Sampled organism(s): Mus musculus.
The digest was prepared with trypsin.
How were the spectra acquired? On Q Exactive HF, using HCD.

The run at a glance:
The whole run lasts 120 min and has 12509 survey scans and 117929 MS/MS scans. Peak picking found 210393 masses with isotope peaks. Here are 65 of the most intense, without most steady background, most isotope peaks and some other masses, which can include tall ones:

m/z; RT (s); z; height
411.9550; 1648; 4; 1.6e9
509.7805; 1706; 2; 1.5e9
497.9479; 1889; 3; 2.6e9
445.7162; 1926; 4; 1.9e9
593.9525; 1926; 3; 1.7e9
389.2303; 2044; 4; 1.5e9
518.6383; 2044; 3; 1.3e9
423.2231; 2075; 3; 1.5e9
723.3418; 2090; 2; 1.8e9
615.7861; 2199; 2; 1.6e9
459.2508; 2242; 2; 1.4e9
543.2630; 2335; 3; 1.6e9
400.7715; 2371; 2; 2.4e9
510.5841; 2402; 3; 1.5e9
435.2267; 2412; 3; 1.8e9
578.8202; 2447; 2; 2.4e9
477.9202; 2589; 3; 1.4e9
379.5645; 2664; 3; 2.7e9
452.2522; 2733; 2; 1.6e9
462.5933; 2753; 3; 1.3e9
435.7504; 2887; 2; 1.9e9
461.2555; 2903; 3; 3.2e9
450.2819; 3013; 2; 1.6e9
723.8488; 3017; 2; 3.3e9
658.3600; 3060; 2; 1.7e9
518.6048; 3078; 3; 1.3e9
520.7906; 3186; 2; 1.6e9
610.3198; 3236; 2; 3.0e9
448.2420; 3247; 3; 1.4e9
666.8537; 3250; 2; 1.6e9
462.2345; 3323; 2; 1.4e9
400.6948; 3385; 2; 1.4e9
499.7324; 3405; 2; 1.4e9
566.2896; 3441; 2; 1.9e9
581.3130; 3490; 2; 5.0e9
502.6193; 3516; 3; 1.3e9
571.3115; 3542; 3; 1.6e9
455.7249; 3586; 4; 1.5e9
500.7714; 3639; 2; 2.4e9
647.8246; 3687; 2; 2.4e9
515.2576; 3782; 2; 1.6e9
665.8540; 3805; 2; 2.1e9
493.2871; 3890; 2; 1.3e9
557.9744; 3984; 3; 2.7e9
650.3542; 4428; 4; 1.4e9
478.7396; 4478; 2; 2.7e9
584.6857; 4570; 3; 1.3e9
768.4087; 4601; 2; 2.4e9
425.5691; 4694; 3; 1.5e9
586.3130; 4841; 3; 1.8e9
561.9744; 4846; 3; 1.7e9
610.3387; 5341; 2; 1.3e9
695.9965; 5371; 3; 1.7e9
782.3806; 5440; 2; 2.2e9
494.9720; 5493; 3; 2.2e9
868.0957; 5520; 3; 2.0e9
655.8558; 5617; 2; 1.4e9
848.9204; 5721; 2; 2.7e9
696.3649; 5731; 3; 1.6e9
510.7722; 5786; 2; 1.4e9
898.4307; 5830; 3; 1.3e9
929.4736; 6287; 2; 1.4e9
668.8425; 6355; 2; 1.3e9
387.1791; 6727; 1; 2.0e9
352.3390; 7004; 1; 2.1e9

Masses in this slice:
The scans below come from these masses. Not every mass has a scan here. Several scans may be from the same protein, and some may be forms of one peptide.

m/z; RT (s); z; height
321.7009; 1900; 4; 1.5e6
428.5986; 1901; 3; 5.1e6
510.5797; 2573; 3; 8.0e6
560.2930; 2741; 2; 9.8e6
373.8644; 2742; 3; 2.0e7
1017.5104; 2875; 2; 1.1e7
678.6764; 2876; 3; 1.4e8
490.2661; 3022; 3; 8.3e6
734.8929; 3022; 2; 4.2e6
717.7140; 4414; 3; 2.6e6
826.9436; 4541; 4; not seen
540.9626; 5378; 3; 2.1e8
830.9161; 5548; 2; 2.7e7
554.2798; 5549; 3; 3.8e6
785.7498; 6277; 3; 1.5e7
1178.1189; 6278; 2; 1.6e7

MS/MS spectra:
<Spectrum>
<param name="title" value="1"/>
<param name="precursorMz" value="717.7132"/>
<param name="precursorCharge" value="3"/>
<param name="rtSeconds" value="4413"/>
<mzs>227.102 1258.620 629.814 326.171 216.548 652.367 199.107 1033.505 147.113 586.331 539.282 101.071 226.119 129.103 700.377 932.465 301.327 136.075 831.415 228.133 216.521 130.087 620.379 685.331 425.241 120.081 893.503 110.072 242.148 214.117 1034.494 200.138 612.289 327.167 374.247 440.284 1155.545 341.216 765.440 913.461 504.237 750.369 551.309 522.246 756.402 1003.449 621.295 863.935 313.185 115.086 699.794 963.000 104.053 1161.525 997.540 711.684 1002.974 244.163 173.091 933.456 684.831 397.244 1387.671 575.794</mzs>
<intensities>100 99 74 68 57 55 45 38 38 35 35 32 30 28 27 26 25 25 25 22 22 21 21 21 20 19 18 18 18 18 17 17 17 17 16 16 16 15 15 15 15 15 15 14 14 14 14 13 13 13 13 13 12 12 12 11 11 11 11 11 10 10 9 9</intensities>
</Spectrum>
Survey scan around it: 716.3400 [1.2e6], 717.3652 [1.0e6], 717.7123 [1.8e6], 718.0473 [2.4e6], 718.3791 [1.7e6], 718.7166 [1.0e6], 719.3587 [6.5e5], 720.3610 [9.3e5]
Fragment matches: {"101.071": "imm(Q)", "104.053": "imm(M)", "129.103": "y1-H2O", "130.087": "y1-NH3", "147.113": "y1", "199.107": "a2", "200.138": "y2-H2O", "214.117": "int VN", "226.119": "int QP", "227.102": "b2", "228.133": "int NI", "242.148": "int LQ", "313.185": "int VVN", "326.171": "b3", "327.167": "int PQT", "341.216": "int NIL", "374.247": "y3", "397.244": "a4", "425.241": "b4", "440.284": "int VNIL", "522.246": "b5-NH3", "539.282": "b5", "586.331": "y5", "621.295": "y11-NH3++", "629.814": "y11++", "652.367": "b6", "684.831": "y12-H2O++", "685.331": "y12-NH3++", "700.377": "y6", "765.440": "b7", "831.415": "y7", "863.935": "y15++", "893.503": "b8", "932.465": "y8", "1033.505": "y9", "1258.620": "y11"}
Assignment: PEVVNILQPQTTMNPDRAK [0.99]
From: RNA-binding protein Nova-2 (Nova2, A0A1W2P872)

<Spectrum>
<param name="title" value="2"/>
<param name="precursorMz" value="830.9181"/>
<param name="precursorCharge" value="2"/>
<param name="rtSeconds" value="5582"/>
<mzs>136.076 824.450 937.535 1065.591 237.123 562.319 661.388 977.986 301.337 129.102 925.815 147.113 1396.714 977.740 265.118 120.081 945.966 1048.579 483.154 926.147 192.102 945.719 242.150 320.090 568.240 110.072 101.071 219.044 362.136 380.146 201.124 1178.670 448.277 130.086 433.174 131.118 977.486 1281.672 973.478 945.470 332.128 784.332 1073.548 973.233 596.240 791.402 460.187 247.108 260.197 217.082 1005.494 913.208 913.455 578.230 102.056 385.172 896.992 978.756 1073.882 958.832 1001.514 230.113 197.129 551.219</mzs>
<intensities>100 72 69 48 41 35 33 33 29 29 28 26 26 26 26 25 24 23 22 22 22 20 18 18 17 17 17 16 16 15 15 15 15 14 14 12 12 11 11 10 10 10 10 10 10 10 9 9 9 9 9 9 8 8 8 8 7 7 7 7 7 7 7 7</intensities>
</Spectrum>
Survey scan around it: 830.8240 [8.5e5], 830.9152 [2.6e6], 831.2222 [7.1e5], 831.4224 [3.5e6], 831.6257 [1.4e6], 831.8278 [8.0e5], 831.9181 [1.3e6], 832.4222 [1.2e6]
Fragment matches: {"101.071": "imm(Q)", "129.102": "y1-H2O", "130.086": "y1-NH3", "136.076": "imm(Y)", "147.113": "y1", "217.082": "int TD", "219.044": "int DC", "237.123": "a2", "242.150": "int LQ", "247.108": "b2-H2O", "260.197": "y2", "265.118": "b2", "320.090": "int TDC", "332.128": "int DCL", "362.136": "b3-H2O", "380.146": "b3", "433.174": "int TDCL", "448.277": "y4", "460.187": "int DCLQ", "483.154": "b4", "562.319": "y5", "568.240": "a5", "578.230": "b5-H2O", "596.240": "b5", "661.388": "y6", "824.450": "y7", "937.535": "y8", "1065.591": "y9", "1178.670": "y10", "1396.714": "y12"}
Assignment: YTDCLQLYVNSTLK [0.99]
From: Reticulon-1 (Rtn1, Q8K0T0)

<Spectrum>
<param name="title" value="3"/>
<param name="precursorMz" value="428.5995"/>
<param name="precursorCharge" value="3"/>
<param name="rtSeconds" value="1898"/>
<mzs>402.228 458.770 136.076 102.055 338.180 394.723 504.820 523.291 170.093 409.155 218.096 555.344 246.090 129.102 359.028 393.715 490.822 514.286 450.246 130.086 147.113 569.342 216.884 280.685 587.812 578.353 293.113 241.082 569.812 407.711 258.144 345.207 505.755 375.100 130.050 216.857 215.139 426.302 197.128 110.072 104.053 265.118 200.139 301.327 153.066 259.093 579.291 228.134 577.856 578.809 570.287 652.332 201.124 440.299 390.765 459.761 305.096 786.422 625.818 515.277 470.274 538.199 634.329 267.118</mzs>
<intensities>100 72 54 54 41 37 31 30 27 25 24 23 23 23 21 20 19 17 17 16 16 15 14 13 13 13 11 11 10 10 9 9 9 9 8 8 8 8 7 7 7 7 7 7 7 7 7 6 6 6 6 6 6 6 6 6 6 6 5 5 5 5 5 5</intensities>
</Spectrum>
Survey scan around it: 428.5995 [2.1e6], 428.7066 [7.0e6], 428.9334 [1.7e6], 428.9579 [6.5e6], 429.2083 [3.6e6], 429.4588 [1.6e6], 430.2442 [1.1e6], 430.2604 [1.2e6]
Fragment matches: {"102.055": "imm(E)", "129.102": "y1-H2O", "130.086": "y1-NH3", "147.113": "y1", "258.144": "y2-H2O", "390.765": "b6++", "440.299": "b7++", "504.820": "b8++", "569.342": "b9++"}
Assignment: IRLIRQVEEK [0.85]
From: Swi5-dependent recombination DNA repair protein 1 homolog (Sfr1, Q8BP27)

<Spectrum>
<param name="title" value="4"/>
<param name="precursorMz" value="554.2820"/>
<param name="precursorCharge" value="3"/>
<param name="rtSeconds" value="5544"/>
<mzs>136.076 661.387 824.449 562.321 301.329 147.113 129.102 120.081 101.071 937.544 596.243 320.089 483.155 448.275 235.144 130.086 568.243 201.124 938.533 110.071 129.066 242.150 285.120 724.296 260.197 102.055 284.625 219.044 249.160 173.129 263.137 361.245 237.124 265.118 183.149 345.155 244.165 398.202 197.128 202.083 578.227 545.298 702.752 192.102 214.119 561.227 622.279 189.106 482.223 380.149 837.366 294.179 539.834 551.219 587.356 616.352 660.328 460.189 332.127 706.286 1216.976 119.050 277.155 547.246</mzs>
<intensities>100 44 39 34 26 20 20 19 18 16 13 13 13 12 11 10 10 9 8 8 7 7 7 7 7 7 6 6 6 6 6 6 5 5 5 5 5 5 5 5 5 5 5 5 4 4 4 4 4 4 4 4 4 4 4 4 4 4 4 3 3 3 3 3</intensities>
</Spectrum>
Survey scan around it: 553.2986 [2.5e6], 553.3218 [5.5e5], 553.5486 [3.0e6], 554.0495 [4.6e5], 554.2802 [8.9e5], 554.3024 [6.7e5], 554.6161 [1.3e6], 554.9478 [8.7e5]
The same neutral mass as scan 2, at another charge. Recurring here: that scan's b5, y1, y2, y4, y5, y6, y7 and y8.
Fragment matches: {"101.071": "imm(Q)", "129.102": "y1-H2O", "130.086": "y1-NH3", "136.076": "imm(Y)", "147.113": "y1", "202.083": "int NS", "214.119": "int VN", "219.044": "int DC", "235.144": "int YV-CO", "237.124": "a2", "242.150": "int LQ", "249.160": "int LY-CO", "260.197": "y2", "263.137": "int YV", "265.118": "b2", "277.155": "int LY", "320.089": "int TDC", "332.127": "int DCL", "361.245": "y3", "380.149": "b3", "448.275": "y4", "460.189": "int DCLQ", "483.155": "b4", "545.298": "y5-NH3", "562.321": "y5", "568.243": "a5", "578.227": "b5-H2O", "596.243": "b5", "661.387": "y6", "706.286": "b6-H2O", "724.296": "b6", "824.449": "y7", "937.544": "y8"}
Assignment: YTDCLQLYVNSTLK [0.99]
From: Reticulon-1 (Rtn1, Q8K0T0)

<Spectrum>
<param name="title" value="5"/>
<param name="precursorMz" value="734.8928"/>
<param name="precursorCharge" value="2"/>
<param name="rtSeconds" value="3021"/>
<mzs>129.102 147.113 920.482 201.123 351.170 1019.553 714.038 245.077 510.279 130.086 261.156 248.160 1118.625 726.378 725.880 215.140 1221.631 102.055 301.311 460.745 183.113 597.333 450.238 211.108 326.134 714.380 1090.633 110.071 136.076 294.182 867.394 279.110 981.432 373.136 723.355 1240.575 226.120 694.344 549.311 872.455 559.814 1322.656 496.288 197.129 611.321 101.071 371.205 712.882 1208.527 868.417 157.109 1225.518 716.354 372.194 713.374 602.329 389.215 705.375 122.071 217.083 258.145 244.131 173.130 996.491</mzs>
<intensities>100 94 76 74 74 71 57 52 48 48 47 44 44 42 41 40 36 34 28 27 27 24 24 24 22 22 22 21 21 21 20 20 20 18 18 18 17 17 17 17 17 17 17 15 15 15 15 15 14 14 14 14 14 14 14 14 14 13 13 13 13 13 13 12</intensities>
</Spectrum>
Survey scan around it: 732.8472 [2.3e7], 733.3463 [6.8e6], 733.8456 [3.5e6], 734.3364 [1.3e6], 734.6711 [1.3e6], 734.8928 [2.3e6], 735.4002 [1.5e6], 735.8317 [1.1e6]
Fragment matches: {"102.055": "imm(E)", "129.102": "y1-H2O", "130.086": "y1-NH3", "147.113": "y1", "248.160": "y2", "351.170": "y3", "450.238": "y4", "460.745": "b8++", "496.288": "b4", "510.279": "b9++", "549.311": "y5", "559.814": "b10++", "597.333": "b5", "611.321": "b11++", "726.378": "precursor-NH3++", "872.455": "y8", "920.482": "b8", "1019.553": "b9", "1090.633": "a10", "1118.625": "b10", "1221.631": "b11"}
Assignment: RPLETPPEVVCTK [0.99]
From: RNA-binding protein Nova-2 (Nova2, A0A1W2P872)

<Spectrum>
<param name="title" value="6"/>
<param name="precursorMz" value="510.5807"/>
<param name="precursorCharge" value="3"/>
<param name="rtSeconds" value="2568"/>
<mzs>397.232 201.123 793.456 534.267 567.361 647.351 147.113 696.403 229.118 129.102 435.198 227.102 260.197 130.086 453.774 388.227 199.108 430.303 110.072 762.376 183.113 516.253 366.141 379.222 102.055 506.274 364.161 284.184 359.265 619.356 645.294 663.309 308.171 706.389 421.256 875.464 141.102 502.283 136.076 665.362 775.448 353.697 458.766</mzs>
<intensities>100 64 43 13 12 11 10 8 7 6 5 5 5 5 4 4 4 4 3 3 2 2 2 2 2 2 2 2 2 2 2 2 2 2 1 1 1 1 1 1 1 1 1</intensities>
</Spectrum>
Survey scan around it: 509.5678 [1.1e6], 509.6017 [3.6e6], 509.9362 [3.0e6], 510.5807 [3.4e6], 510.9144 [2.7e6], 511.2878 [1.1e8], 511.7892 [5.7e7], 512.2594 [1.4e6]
Fragment matches: {"102.055": "imm(E)", "129.102": "y1-H2O", "130.086": "y1-NH3", "136.076": "imm(Y)", "147.113": "y1", "260.197": "y2", "516.253": "b5", "645.294": "b6"}
Assignment: RSNTGEEGEYFLK [0.90]
From: RNA-binding protein Nova-2 (Nova2, A0A1W2P872)
Probably co-isolated: DLPEHAVLK, 2+, precursor 511.29. Ions: b2 229.118, y3 359.265, y4 430.303, y5 567.361, b6 663.309, y6 696.403, b7 762.376, y7 793.456, b8 875.464

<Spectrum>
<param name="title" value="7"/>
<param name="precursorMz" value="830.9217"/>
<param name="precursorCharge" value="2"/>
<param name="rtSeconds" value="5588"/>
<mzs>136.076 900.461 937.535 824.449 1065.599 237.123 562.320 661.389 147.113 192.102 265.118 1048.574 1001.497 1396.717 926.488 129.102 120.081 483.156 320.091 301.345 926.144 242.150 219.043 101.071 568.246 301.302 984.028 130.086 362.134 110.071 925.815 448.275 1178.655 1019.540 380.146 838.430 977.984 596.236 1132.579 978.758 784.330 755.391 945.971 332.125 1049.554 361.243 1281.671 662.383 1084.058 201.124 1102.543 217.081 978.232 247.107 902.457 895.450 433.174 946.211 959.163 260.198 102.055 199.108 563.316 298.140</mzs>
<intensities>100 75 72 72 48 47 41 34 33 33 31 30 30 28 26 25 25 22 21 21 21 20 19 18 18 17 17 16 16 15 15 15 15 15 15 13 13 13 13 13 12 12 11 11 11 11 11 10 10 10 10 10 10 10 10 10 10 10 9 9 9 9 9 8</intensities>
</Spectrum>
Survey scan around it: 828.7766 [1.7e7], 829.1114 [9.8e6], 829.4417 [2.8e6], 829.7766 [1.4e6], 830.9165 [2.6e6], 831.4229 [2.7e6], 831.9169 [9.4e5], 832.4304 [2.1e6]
Same neutral mass as scan 4, at another charge. The peaks in common include scan 4's y1, y2, y3, y4, y5, y6, y7 and y8.
Fragment matches: {"101.071": "imm(Q)", "129.102": "y1-H2O", "130.086": "y1-NH3", "136.076": "imm(Y)", "147.113": "y1", "217.081": "int TD", "219.043": "int DC", "237.123": "a2", "242.150": "int LQ", "247.107": "b2-H2O", "260.198": "y2", "265.118": "b2", "320.091": "int TDC", "332.125": "int DCL", "361.243": "y3", "362.134": "b3-H2O", "380.146": "b3", "433.174": "int TDCL", "448.275": "y4", "483.156": "b4", "562.320": "y5", "568.246": "a5", "596.236": "b5", "661.389": "y6", "824.449": "y7", "937.535": "y8", "1048.574": "y9-NH3", "1065.599": "y9", "1281.671": "y11", "1396.717": "y12"}
Assignment: YTDCLQLYVNSTLK [0.90]
From: Reticulon-1 (Rtn1, Q8K0T0)

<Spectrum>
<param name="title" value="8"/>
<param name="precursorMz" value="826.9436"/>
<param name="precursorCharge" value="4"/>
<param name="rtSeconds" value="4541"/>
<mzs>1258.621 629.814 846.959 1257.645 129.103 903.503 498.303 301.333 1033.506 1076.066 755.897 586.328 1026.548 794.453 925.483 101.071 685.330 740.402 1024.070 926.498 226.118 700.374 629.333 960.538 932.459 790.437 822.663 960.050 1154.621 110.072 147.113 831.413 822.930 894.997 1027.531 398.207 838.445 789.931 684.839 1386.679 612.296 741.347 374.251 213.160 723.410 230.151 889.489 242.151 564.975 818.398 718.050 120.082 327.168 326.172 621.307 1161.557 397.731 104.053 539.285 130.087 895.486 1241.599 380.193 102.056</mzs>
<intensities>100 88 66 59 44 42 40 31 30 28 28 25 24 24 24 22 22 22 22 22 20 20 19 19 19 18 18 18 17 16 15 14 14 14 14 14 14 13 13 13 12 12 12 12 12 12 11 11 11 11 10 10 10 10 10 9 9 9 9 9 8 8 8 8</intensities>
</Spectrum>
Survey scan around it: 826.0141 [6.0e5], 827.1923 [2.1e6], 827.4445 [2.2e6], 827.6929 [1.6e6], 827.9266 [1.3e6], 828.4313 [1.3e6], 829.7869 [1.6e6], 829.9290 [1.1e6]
Against scan 1, this peptide measures about 1153.63 Da heavier. Recurring here: scan 1's y3, y5, y6, y7, y8, y9, y11 and y11++.
Fragment matches: {"101.071": "imm(Q)", "102.056": "imm(E)", "104.053": "imm(M)", "129.103": "y1-H2O", "130.087": "y1-NH3", "147.113": "y1", "226.118": "int PQ", "230.151": "int TK", "242.151": "int LQ", "326.172": "int PEV", "327.168": "int PQT", "374.251": "y3", "397.731": "b7++", "498.303": "b4", "539.285": "int PEVVN", "564.975": "b15+++", "586.328": "y5", "621.307": "y11-NH3++", "629.814": "y11++", "684.839": "y12-H2O++", "685.330": "y12-NH3++", "700.374": "y6", "723.410": "b6", "740.402": "b13++", "789.931": "b14++", "790.437": "b14++ iso1", "794.453": "b7", "831.413": "y7", "838.445": "b15-NH3++", "846.959": "b15++", "894.997": "b16-NH3++", "903.503": "b16++", "925.483": "b8", "932.459": "y8", "960.050": "b17++", "1024.070": "b18++", "1026.548": "b9", "1027.531": "y18++", "1033.506": "y9", "1076.066": "y19++", "1154.621": "b10", "1161.557": "y10", "1241.599": "y11-NH3", "1258.621": "y11", "1386.679": "y12"}
Assignment: VREIPQAMTKPEVVNILQPQTTMNPDRAK [0.99]
From: RNA-binding protein Nova-2 (Nova2, A0A1W2P872)

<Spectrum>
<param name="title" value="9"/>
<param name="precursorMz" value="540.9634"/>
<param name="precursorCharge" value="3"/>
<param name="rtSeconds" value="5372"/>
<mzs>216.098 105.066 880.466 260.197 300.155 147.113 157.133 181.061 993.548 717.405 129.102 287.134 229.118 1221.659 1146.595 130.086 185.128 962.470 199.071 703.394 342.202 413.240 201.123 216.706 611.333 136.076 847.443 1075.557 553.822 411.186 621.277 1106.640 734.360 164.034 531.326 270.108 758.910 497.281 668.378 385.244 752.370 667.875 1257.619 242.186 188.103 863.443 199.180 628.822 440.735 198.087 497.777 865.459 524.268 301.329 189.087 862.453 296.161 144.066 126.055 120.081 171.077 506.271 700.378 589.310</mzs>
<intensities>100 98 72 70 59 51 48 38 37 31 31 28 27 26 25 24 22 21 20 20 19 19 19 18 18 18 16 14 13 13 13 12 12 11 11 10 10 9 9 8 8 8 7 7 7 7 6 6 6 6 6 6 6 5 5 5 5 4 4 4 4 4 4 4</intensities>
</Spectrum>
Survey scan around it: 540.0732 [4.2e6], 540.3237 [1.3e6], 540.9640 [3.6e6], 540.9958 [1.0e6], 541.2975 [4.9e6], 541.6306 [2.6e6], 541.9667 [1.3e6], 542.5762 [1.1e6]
Fragment matches: {"129.102": "y1-H2O", "130.086": "y1-NH3", "136.076": "imm(Y)", "147.113": "y1", "157.133": "int AI-CO", "185.128": "int AI", "188.103": "a2", "198.087": "b2-H2O", "199.071": "b2-NH3", "201.123": "int ID-CO", "216.098": "b2", "229.118": "int ID", "242.186": "y2-H2O", "260.197": "y2", "270.108": "b3-NH3", "287.134": "b3", "300.155": "int AID", "342.202": "int IDL", "413.240": "int AIDL", "440.735": "y6++", "497.281": "y7++", "531.326": "y4", "553.822": "y8++", "611.333": "y9++", "621.277": "int YWRD", "667.875": "y10++", "668.378": "y10++ iso1", "700.378": "y5-NH3", "703.394": "y11++", "717.405": "y5", "758.910": "y12-NH3++", "862.453": "y6-H2O", "863.443": "y6-NH3", "880.466": "y6", "993.548": "y7", "1106.640": "y8", "1221.659": "y9"}
Assignment: SQAIDLLYWRDIK [0.99]
From: a variant or close relative of Reticulon-1 (Rtn1, Q8K0T0)

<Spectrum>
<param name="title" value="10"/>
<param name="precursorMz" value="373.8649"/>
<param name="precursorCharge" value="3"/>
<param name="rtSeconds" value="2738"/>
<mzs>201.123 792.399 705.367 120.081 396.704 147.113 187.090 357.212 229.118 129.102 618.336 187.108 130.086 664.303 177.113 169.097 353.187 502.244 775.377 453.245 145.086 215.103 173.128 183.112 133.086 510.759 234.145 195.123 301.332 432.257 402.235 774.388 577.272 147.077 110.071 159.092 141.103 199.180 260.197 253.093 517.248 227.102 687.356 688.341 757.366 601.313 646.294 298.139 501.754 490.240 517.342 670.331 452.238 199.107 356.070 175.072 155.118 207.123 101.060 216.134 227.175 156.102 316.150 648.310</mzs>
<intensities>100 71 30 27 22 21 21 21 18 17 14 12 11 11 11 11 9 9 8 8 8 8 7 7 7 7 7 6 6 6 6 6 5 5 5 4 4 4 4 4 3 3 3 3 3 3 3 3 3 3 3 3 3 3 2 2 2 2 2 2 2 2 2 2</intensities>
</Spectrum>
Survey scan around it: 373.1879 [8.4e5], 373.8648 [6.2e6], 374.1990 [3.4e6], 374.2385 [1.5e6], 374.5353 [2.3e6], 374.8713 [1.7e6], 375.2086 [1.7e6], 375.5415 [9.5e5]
Fragment matches: {"129.102": "y1-H2O", "130.086": "y1-NH3", "147.077": "int SS-CO", "147.113": "y1", "159.092": "imm(W)", "173.128": "int LS-CO", "175.072": "int SS", "183.112": "int LS-H2O", "187.108": "a2", "201.123": "int LS", "215.103": "b2", "229.118": "int DL", "298.139": "int DLS-H2O", "316.150": "int DLS", "353.187": "y5++", "396.704": "y6++", "432.257": "y3", "453.245": "y7++", "501.754": "y8-H2O++", "510.759": "y8++", "517.248": "int SSWR", "601.313": "y4-NH3", "618.336": "y4", "687.356": "y5-H2O", "705.367": "y5", "774.388": "y6-H2O", "775.377": "y6-NH3", "792.399": "y6"}
Assignment: VDLSSWREK [0.99]
From: Guanine nucleotide-binding protein-like 1 (Gnl1, P36916)

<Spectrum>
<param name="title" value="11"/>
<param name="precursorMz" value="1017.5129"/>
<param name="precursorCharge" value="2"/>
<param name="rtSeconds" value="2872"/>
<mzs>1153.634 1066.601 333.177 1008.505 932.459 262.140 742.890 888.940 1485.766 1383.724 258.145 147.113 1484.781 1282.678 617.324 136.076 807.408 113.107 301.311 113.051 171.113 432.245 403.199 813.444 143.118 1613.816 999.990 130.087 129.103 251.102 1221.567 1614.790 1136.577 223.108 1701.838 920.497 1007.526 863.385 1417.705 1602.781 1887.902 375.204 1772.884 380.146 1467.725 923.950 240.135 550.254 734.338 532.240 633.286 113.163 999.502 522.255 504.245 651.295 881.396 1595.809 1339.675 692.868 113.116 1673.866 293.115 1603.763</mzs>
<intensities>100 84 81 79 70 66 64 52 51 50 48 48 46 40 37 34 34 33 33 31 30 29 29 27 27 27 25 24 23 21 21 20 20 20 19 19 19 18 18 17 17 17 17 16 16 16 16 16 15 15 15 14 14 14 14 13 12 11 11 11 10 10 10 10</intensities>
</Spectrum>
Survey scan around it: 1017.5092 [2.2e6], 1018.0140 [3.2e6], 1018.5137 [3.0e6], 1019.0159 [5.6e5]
Fragment matches: {"129.103": "y1-H2O", "130.087": "y1-NH3", "136.076": "imm(Y)", "143.118": "a2", "147.113": "y1", "171.113": "b2", "223.108": "int SY-CO", "240.135": "b3-H2O", "251.102": "int SY", "258.145": "b3", "262.140": "y2", "293.115": "int YE", "333.177": "y3", "380.146": "int SYE", "403.199": "b4-H2O", "432.245": "y4", "522.255": "a5", "532.240": "b5-H2O", "550.254": "b5", "617.324": "y6", "633.286": "b6-H2O", "651.295": "b6", "734.338": "b7-H2O", "742.890": "y14++", "807.408": "y15++", "813.444": "y8", "863.385": "b8-H2O", "881.396": "b8", "888.940": "y16++", "923.950": "y17-NH3++", "932.459": "y17++", "1008.505": "precursor-H2O++", "1066.601": "y10", "1153.634": "y11", "1221.567": "b11", "1282.678": "y12", "1383.724": "y13", "1417.705": "b13", "1484.781": "y14", "1595.809": "y15-H2O", "1602.781": "b15", "1613.816": "y15", "1701.838": "b16", "1772.884": "b17", "1887.902": "b18"}
Assignment: GLSYETTESPRPVGQVADK [0.99]
From: Reticulon-1 (Rtn1, Q8K0T0)

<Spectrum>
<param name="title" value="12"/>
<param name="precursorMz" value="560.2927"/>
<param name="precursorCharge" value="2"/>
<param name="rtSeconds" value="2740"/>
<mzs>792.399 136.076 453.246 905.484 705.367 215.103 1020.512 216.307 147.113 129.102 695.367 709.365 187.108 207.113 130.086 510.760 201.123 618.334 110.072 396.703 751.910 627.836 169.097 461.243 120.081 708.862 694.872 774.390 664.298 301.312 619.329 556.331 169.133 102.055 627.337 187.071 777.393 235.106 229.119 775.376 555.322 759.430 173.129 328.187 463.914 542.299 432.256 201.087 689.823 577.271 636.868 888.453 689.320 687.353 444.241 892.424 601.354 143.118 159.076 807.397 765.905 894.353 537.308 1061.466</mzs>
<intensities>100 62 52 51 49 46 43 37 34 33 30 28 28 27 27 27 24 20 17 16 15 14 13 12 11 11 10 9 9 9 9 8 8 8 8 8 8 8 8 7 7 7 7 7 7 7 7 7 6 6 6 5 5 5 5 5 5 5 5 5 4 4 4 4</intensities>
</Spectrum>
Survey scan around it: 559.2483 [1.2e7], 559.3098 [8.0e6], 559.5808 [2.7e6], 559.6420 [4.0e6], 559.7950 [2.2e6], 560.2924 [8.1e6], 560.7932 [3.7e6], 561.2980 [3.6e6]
Same neutral mass as scan 10, at another charge and at about the same time. Recurring here: that scan's y1, y3, y4, y5, y6, y6++, y7++ and y8++.
Fragment matches: {"102.055": "imm(E)", "129.102": "y1-H2O", "130.086": "y1-NH3", "147.113": "y1", "173.129": "int LS-CO", "187.108": "a2", "201.123": "int LS", "215.103": "b2", "229.119": "int DL", "328.187": "b3", "396.703": "y6++", "432.256": "y3", "444.241": "y7-H2O++", "453.246": "y7++", "510.760": "y8++", "618.334": "y4", "687.353": "y5-H2O", "705.367": "y5", "774.390": "y6-H2O", "775.376": "y6-NH3", "792.399": "y6", "888.453": "y7-NH3", "905.484": "y7", "1020.512": "y8"}
Assignment: VDLSSWREK [0.99]
From: Guanine nucleotide-binding protein-like 1 (Gnl1, P36916)

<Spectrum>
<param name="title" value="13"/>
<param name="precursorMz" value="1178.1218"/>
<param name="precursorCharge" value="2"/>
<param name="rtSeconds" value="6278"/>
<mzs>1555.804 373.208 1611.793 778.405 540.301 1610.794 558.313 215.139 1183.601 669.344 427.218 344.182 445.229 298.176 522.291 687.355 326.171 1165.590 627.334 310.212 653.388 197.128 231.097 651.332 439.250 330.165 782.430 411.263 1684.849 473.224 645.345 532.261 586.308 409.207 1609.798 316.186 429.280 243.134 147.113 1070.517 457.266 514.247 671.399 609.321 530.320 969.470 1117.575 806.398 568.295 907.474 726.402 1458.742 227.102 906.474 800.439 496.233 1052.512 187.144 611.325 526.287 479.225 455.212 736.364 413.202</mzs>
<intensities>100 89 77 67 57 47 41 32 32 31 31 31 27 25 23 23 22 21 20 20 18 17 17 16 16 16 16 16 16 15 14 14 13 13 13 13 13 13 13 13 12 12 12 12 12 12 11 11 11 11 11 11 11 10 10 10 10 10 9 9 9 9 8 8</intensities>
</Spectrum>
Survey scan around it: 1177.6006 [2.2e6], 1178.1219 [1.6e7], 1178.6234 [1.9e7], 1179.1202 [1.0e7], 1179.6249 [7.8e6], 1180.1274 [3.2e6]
Fragment matches: {"147.113": "y1", "187.144": "a2", "197.128": "b2-H2O", "215.139": "b2", "227.102": "int EP", "231.097": "int TE", "243.134": "int EI", "298.176": "int TLT-H2O", "310.212": "b3-H2O", "316.186": "int TLT", "326.171": "int LTE-H2O", "344.182": "int LTE", "373.208": "y3", "411.263": "b4-H2O", "445.229": "int TLTE", "457.266": "int LTEI", "473.224": "int TEIE", "530.320": "a5", "540.301": "b5-H2O", "558.313": "b5", "611.325": "int PPLMTA", "653.388": "b6-H2O", "671.399": "b6", "778.405": "y14++", "782.430": "b7-H2O", "800.439": "b7", "1117.575": "y10", "1458.742": "y13", "1555.804": "y14", "1684.849": "y15"}
Assignment: ITLTEIEPPLMTATQETIPEK [0.90]
From: Reticulon-1 (Rtn1, Q8K0T0)

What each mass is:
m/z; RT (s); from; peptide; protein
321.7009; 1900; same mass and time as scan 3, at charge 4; IRLIRQVEEK; Sfr1
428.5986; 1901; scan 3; IRLIRQVEEK; Sfr1
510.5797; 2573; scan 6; RSNTGEEGEYFLK; Nova2
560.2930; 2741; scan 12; VDLSSWREK; Gnl1
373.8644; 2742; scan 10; VDLSSWREK; Gnl1
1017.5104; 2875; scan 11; GLSYETTESPRPVGQVADK; Rtn1
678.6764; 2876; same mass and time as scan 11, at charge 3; GLSYETTESPRPVGQVADK; Rtn1
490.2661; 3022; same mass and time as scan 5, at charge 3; RPLETPPEVVCTK; Nova2
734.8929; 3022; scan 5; RPLETPPEVVCTK; Nova2
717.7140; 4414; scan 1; PEVVNILQPQTTMNPDRAK; Nova2
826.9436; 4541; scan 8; VREIPQAMTKPEVVNILQPQTTMNPDRAK; Nova2
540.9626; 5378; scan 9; SQAIDLLYWRDIK; a variant or close relative of Rtn1
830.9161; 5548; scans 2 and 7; YTDCLQLYVNSTLK; Rtn1
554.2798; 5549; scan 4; YTDCLQLYVNSTLK; Rtn1
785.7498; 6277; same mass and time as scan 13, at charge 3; ITLTEIEPPLMTATQETIPEK; Rtn1
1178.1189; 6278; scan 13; ITLTEIEPPLMTATQETIPEK; Rtn1

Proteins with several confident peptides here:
- Scans 1, 5, 6 and 8: 4 peptides of RNA-binding protein Nova-2 (Nova2, A0A1W2P872). These scans cover residues 11-36 and 103-131 of its 492 residues.
- Scans 2, 4, 7, 9, 11 and 13: 4 peptides of Reticulon-1 (Rtn1, Q8K0T0) or of its close relatives.